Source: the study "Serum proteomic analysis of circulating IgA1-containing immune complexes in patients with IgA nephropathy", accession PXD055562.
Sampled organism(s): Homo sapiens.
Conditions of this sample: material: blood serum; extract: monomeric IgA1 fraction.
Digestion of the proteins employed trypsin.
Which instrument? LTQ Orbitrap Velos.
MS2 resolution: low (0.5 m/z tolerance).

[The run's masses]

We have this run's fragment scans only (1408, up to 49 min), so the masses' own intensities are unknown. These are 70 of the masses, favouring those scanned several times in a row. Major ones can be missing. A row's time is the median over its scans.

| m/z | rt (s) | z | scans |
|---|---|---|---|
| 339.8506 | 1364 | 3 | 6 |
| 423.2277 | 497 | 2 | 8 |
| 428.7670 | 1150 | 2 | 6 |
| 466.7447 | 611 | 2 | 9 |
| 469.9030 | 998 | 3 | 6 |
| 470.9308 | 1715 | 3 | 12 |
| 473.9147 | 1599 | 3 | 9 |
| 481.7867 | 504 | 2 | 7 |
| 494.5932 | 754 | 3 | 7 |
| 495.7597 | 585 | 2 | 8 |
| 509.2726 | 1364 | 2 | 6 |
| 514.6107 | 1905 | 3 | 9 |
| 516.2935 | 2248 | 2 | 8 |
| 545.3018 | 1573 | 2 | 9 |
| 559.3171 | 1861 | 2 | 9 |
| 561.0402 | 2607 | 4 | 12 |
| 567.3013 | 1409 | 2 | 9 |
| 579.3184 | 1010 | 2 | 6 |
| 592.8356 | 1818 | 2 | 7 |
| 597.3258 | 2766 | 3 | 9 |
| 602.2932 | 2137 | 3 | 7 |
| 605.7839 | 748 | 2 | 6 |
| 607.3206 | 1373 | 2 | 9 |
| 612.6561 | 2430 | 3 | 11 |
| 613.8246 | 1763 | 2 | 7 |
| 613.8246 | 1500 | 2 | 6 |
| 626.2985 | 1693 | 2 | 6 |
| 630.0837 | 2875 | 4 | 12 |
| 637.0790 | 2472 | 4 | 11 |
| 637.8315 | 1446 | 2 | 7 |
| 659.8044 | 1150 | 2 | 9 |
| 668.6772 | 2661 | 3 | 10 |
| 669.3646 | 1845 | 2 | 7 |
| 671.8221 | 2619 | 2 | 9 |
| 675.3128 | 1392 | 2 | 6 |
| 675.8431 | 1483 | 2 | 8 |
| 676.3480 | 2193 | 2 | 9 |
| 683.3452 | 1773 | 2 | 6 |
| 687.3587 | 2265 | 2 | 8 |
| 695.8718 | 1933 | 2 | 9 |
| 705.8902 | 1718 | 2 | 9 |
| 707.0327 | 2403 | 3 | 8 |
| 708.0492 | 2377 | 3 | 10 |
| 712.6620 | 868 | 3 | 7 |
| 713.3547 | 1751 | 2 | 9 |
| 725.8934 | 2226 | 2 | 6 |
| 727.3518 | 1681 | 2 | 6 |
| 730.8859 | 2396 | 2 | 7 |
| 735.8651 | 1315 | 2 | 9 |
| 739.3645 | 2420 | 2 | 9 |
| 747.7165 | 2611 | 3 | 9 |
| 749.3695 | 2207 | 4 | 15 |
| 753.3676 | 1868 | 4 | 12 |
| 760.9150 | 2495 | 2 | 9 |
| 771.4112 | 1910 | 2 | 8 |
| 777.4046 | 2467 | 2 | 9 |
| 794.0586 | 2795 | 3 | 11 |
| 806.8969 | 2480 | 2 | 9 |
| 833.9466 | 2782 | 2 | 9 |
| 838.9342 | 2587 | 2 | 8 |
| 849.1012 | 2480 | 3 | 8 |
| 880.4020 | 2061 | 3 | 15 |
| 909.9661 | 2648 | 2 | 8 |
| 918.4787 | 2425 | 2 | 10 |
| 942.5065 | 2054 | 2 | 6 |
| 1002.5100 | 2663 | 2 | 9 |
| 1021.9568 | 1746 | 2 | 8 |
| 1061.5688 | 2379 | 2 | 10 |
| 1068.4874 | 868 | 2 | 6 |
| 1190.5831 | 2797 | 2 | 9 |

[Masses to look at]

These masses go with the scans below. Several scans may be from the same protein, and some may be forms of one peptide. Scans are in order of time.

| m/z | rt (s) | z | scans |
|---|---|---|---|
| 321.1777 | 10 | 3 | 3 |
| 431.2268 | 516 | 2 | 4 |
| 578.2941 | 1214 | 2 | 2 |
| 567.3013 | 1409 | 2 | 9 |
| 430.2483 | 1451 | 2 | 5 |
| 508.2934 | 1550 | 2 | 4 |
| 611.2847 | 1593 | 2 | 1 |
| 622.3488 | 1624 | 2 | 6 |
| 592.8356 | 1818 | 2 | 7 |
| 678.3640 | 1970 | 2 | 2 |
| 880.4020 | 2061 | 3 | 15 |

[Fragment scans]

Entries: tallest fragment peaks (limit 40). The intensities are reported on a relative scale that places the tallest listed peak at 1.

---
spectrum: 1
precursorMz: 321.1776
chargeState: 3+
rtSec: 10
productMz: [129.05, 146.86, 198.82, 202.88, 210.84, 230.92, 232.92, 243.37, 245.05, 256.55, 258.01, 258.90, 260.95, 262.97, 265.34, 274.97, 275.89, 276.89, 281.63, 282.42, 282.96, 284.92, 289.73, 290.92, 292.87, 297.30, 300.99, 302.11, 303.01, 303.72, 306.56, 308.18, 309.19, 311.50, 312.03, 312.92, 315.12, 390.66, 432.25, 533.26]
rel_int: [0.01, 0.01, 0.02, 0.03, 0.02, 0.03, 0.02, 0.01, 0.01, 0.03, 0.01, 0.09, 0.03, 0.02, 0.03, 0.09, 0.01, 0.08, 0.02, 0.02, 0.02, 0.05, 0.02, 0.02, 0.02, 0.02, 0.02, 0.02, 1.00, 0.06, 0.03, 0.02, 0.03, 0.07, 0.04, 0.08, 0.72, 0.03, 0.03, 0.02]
Matched peaks: y4 (432.25) | b6++ (315.12)
Peptide: GTPHHVSVK
Confidence: doubtful
From: Interleukin-12 receptor subunit beta-1 (IL12RB1, P42701), if the peptide is right

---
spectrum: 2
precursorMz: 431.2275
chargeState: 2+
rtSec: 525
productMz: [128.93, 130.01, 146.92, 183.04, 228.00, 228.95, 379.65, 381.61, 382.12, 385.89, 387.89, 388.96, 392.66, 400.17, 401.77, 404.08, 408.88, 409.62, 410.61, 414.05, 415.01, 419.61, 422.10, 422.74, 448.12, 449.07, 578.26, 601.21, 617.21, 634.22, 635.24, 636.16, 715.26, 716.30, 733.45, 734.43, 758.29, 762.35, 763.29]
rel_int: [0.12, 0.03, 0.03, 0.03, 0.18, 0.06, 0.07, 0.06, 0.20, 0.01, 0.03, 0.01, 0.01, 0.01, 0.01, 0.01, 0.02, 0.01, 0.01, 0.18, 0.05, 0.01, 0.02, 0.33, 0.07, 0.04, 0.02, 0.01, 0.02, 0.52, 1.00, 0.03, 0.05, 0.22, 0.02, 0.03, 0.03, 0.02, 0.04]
Matched peaks: y1 (146.92) | y5 (634.22) | b2 (228.00) | b5 (601.21) | y1-H2O (128.93) | y6-NH3 (716.30)
Peptide: QVEMLNK
Confidence: leaning
From: Activating transcription factor 7-interacting protein 2 (ATF7IP2, Q5U623), if the peptide is right

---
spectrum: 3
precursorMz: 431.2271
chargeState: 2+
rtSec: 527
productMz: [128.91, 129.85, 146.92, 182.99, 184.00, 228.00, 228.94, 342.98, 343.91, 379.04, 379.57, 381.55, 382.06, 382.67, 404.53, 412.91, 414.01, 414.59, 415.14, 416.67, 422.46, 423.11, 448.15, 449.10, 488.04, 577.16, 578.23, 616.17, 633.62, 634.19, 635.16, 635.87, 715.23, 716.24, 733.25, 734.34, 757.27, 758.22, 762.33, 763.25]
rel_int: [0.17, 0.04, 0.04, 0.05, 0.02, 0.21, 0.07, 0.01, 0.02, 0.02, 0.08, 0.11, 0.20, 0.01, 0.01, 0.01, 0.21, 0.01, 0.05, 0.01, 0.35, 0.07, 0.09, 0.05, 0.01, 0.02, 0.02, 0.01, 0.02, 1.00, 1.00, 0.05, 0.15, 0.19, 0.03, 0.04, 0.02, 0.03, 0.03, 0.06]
Matched peaks: y1 (146.92) | y6 (733.25) | b6 (715.23) | y1-H2O (128.91) | y2-H2O (228.00) | y6-NH3 (716.24) | precursor-H2O++ (422.46)
Peptide: QDFPQVK
Confidence: doubtful

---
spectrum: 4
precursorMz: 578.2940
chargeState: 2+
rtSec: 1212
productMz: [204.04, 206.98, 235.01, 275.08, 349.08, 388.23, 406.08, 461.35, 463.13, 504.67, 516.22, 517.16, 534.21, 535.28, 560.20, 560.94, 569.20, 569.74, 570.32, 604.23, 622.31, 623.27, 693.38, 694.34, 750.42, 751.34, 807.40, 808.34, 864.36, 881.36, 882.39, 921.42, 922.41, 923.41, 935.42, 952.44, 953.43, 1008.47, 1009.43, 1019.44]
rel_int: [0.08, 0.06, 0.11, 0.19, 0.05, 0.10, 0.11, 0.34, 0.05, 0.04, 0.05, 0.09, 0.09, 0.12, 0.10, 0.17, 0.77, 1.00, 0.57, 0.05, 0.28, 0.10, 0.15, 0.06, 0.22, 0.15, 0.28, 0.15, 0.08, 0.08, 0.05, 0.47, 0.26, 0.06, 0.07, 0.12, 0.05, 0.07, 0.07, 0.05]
Matched peaks: y2 (204.04) | y4 (388.23) | y5 (516.22) | y10 (1008.47) | b9 (952.44) | b10 (1009.43) | b6-H2O (622.31) | b7-H2O (750.42) | b9-NH3 (935.42) | precursor-H2O++ (569.74) | b9 iso1 (953.43)
Peptide: M(ox)GYKSGQALGK
Confidence: doubtful
Other possibilities: NFSFLSKGAGQ (doubtful)

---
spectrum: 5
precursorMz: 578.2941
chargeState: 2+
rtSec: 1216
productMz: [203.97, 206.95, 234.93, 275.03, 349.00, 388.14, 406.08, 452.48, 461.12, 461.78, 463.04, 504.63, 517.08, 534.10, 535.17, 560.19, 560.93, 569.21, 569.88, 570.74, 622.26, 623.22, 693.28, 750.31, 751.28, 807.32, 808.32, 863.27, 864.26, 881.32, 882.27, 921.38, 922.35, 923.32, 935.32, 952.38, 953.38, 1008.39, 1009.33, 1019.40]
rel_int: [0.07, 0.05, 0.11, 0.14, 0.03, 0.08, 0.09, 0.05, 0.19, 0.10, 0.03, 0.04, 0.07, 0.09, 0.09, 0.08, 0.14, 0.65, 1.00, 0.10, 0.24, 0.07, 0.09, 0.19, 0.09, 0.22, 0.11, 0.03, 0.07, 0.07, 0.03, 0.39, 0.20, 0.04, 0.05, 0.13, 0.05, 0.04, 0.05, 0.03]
Matched peaks: nothing assigned
Peptide: unknown

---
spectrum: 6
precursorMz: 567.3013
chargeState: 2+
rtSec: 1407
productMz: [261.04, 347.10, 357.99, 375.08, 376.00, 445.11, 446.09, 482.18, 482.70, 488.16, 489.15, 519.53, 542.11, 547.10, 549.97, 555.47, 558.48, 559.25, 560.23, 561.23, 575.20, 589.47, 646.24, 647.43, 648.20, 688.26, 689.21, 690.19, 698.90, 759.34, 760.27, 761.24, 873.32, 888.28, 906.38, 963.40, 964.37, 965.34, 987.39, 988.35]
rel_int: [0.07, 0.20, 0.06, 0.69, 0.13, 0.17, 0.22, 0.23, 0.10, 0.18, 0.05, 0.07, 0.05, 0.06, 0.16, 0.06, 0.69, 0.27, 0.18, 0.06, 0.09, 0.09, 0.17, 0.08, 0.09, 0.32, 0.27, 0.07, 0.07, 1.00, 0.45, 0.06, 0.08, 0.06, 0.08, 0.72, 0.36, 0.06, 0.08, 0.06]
Matched peaks: y2 (261.04) | y5 (646.24) | y6 (759.34) | y7 (906.38) | b3 (375.08) | b4 (488.16) | b7 (873.32) | b8 (987.39) | y7-H2O (888.28) | b3-NH3 (357.99) | a3 (347.10) | precursor-H2O++ (558.48) | b3 iso1 (376.00) | b4 iso1 (489.15) | y5 iso1 (647.43) | y6 iso1 (760.27) | b8 iso1 (988.35)
Peptide: VQFLEQQNK
Confidence: doubtful
Other possibilities: LTMTQALEAR (doubtful)

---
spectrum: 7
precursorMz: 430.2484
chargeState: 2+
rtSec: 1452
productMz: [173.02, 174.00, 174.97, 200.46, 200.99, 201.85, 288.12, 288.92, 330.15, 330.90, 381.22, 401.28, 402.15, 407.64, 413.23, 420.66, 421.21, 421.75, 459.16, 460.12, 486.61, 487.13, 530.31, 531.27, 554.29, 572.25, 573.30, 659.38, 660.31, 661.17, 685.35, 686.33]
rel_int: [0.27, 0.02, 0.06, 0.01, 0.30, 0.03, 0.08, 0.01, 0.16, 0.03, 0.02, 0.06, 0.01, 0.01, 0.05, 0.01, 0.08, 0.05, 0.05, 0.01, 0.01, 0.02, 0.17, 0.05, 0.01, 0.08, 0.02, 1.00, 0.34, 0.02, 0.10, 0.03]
Matched peaks: y4 (459.16) | y5 (530.31) | y6 (659.38) | b2 (200.99) | b3 (330.15) | b4 (401.28) | a2 (173.02) | a6 (572.25) | a7 (685.35) | precursor-H2O++ (421.21) | b4 iso1 (402.15) | y4 iso1 (460.12) | y5 iso1 (531.27) | y6 iso1 (660.31)
Peptide: ISEAQAIK
Confidence: leaning
From: Cytoplasmic dynein 1 heavy chain 1 (DYNC1H1, Q14204), if the peptide is right

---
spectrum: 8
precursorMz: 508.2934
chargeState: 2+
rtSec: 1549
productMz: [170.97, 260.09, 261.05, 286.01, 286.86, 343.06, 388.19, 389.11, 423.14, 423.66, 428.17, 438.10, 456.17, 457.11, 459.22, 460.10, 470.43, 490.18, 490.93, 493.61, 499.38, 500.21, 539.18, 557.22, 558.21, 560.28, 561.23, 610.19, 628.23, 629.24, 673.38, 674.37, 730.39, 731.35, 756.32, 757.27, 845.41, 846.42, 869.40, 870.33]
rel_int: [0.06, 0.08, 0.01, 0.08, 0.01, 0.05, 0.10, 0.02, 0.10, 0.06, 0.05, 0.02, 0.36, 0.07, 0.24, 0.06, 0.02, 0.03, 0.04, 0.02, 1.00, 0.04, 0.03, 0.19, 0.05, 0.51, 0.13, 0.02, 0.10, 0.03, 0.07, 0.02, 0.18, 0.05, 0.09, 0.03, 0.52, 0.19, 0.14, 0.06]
Matched peaks: y2 (260.09) | y3 (388.19) | b4 (500.21) | b5 (628.23) | b6 (756.32) | b7 (869.40) | b5-H2O (610.19) | precursor-H2O++ (499.38) | y3 iso1 (389.11) | b5 iso1 (629.24) | b6 iso1 (757.27) | b7 iso1 (870.33)
Peptide: EQELQKLK
Confidence: leaning
From: Intermembrane lipid transfer protein VPS13D (VPS13D, Q5THJ4), if the peptide is right

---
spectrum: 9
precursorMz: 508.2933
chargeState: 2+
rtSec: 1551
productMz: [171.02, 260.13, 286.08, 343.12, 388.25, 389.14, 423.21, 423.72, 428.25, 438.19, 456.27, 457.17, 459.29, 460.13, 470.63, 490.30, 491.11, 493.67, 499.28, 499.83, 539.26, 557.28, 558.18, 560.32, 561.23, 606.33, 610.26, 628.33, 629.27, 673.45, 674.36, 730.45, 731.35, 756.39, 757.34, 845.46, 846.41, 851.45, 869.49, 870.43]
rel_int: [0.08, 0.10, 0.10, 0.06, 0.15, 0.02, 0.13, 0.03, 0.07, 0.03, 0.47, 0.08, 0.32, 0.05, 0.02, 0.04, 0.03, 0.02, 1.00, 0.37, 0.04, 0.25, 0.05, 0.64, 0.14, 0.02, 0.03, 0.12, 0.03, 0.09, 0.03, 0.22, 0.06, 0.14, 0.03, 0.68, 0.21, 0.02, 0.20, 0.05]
Matched peaks: y2 (260.13) | y3 (388.25) | b5 (628.33) | b6 (756.39) | b7 (869.49) | b5-H2O (610.26) | b7-H2O (851.45) | precursor-H2O++ (499.28) | y3 iso1 (389.14) | b5 iso1 (629.27) | b6 iso1 (757.34) | b7 iso1 (870.43)
Peptide: EQELQKLK
Confidence: fairly confident
Other possibilities: QEELKQLK (doubtful)
From: Intermembrane lipid transfer protein VPS13D (VPS13D, Q5THJ4)

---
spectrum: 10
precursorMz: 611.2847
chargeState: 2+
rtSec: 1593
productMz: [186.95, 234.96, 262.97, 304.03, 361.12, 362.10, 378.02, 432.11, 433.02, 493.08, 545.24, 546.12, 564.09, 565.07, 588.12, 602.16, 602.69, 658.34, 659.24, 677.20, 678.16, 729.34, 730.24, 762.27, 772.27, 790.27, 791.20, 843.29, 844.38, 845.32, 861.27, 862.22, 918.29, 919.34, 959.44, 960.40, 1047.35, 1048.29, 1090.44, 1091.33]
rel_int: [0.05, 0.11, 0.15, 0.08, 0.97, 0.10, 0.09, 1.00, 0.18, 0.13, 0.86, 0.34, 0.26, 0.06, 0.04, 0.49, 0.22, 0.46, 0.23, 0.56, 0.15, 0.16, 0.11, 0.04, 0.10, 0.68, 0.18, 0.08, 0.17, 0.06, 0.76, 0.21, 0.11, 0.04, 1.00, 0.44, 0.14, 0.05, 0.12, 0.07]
Matched peaks: y6 (790.27) | b3 (432.11) | b8 (1047.35) | b2 or y2 (304.03) | b6-NH3 or y6-H2O (772.27) | y7 or b7 (918.29) | precursor-H2O++ (602.16) | y6 iso1 (791.20) | b8 iso1 (1048.29)
Peptide: M(ox)RQDLEEER
Confidence: leaning
From: Polycystin-2-like protein 1 (PKD2L1, Q9P0L9), if the peptide is right

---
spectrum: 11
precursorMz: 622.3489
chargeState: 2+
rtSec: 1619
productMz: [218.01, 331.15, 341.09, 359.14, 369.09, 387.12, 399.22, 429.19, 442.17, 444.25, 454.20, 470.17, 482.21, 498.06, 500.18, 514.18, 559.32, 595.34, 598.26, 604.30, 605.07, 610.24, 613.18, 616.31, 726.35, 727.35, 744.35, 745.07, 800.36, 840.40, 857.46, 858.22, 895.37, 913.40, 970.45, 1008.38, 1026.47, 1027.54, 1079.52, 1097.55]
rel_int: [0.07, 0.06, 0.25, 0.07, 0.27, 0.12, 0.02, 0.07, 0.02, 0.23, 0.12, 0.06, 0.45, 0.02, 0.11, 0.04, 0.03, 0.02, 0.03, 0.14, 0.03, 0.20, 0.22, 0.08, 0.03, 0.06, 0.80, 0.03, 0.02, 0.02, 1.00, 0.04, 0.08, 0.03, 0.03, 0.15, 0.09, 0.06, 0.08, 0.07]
Matched peaks: y8 (800.36) | y9 (857.46) | y9++ (429.19) | b4 (387.12) | b5 (444.25) | b8 (727.35) | b12 (1097.55) | y5-NH3 (500.18) | y9-NH3 (840.40) | b4-H2O (369.09) | b12-H2O (1079.52) | a4 (359.14) | precursor-H2O++ (613.18)
Peptide: TPSTGSVPVALSK
Confidence: doubtful
Other possibilities: IEEKIDLEVR (doubtful)

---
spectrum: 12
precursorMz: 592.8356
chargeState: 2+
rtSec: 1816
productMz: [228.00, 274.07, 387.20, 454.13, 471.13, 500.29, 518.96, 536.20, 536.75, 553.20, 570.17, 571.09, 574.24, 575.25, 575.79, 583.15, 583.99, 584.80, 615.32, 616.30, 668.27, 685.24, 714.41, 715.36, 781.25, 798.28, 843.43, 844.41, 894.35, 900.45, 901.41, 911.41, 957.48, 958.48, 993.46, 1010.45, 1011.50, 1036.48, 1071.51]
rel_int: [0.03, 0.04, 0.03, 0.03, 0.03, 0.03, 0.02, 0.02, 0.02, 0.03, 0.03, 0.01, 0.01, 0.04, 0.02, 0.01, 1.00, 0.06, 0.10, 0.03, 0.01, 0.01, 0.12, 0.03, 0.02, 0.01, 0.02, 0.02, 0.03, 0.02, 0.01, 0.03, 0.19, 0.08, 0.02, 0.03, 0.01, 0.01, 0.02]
Matched peaks: nothing assigned
Peptide: none found

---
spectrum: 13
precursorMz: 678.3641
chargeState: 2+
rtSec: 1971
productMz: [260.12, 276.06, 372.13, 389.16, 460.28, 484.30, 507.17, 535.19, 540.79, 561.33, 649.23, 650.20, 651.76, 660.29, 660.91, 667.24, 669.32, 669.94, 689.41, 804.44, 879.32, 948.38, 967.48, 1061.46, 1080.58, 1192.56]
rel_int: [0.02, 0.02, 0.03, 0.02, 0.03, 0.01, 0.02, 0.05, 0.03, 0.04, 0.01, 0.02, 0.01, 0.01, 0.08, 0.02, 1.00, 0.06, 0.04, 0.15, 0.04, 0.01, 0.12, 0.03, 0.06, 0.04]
Matched peaks: nothing assigned
Peptide: unassigned

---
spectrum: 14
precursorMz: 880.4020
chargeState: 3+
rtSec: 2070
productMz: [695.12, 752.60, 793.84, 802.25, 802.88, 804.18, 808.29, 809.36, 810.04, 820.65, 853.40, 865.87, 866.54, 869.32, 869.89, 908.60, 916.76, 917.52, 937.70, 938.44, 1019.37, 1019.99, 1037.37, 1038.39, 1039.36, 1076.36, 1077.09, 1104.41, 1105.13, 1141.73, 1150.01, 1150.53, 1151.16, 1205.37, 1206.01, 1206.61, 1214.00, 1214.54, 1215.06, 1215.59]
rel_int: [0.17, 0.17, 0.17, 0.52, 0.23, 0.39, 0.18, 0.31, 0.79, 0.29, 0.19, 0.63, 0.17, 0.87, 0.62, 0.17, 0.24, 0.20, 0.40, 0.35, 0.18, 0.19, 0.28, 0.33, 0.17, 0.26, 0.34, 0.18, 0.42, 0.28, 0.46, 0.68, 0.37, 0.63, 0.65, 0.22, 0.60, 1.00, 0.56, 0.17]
Matched peaks: y6 (808.29) | y8 (1037.37) | y14++ (820.65) | y16++ (937.70) | y18++ (1076.36) | y19++ (1150.01) | y20++ (1214.00) | b12++ (695.12) | b13++ (752.60) | b14++ (802.25) | b16++ (916.76) | b19++ (1104.41) | y8-H2O or y17++ (1019.37)
Peptide: NVQFNYPHTSVTDVTQNNFHNY
Confidence: confident
From: Inter-alpha-trypsin inhibitor heavy chain H2 (ITIH2, P19823)

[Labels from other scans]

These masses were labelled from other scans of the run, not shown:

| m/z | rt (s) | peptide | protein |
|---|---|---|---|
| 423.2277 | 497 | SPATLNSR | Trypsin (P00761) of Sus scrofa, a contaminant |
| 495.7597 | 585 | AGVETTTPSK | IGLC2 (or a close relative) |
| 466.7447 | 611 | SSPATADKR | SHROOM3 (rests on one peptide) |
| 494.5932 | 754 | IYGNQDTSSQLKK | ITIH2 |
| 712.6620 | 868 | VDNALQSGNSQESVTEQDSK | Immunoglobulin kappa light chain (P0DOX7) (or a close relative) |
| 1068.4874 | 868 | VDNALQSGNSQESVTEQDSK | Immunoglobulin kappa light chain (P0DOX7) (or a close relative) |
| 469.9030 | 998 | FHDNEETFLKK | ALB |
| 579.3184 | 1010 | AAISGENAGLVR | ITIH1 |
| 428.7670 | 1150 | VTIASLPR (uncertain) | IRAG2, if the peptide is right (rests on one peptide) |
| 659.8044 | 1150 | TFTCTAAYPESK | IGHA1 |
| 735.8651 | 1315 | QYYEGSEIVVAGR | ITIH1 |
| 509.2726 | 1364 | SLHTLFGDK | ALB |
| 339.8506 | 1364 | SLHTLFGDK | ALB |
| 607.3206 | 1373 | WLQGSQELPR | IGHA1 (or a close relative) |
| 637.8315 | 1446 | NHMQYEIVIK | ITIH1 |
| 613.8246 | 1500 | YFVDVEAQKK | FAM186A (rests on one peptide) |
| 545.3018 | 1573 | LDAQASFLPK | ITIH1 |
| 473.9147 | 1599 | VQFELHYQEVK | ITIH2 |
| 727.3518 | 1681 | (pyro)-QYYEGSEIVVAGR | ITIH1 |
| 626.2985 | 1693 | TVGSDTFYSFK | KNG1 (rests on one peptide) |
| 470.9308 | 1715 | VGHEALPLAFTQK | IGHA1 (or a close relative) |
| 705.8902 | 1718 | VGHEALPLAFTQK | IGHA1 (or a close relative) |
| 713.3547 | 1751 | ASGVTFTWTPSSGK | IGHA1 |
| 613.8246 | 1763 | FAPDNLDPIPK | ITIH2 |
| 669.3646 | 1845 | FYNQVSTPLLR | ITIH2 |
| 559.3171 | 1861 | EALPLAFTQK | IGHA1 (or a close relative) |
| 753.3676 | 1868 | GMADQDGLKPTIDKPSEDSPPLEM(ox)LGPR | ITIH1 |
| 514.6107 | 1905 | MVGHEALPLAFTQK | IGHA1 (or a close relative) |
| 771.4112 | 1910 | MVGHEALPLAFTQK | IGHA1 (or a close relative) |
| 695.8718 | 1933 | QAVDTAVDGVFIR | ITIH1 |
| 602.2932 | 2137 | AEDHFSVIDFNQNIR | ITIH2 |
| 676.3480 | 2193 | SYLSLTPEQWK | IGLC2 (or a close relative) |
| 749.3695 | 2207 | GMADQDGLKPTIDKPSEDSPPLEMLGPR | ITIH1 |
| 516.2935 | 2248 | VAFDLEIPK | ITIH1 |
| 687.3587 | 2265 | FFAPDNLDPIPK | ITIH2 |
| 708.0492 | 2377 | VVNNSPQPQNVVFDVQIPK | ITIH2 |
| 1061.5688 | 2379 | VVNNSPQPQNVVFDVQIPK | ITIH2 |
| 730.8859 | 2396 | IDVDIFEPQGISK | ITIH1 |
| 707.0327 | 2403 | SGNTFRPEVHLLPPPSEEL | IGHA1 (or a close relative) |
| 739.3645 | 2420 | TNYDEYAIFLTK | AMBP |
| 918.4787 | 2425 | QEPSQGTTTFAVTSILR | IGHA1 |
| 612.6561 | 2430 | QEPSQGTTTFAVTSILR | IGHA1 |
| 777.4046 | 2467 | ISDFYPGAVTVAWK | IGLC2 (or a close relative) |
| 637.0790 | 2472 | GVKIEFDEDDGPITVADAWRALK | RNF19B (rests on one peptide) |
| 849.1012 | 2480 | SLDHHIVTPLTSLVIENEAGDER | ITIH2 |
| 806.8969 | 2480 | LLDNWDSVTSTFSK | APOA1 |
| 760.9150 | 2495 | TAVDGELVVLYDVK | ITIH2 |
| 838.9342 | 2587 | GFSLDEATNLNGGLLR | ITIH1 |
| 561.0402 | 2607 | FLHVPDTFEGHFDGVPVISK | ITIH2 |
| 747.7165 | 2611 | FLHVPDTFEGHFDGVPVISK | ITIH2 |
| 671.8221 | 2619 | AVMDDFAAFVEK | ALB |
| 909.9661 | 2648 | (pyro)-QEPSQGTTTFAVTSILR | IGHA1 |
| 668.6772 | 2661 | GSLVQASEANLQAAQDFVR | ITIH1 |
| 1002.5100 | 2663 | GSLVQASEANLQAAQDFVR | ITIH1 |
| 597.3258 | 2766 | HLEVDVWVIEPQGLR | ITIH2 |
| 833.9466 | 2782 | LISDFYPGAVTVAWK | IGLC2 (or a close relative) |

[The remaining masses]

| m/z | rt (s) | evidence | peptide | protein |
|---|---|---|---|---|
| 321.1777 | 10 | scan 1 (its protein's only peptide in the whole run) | GTPHHVSVK (only a guess) | IL12RB1, if the peptide is right (rests on one peptide) |
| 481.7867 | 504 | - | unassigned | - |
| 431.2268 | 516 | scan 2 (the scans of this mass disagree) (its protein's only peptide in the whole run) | QVEMLNK (uncertain) | ATF7IP2, if the peptide is right (rests on one peptide) |
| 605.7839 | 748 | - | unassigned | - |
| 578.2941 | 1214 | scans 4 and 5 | M(ox)GYKSGQALGK (only a guess) | - |
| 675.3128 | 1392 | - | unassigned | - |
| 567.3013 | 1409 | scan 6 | VQFLEQQNK (only a guess) | - |
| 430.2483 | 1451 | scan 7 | ISEAQAIK (uncertain) | DYNC1H1, if the peptide is right |
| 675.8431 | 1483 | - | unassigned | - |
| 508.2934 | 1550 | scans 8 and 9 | EQELQKLK | VPS13D |
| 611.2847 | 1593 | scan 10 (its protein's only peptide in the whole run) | M(ox)RQDLEEER (uncertain) | PKD2L1, if the peptide is right (rests on one peptide) |
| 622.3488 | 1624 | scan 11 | TPSTGSVPVALSK (only a guess) | - |
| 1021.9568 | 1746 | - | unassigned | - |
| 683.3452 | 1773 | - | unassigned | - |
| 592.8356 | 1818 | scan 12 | unassigned | - |
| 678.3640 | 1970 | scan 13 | unassigned | - |
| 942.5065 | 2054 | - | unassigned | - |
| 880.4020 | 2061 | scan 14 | NVQFNYPHTSVTDVTQNNFHNY | ITIH2 |
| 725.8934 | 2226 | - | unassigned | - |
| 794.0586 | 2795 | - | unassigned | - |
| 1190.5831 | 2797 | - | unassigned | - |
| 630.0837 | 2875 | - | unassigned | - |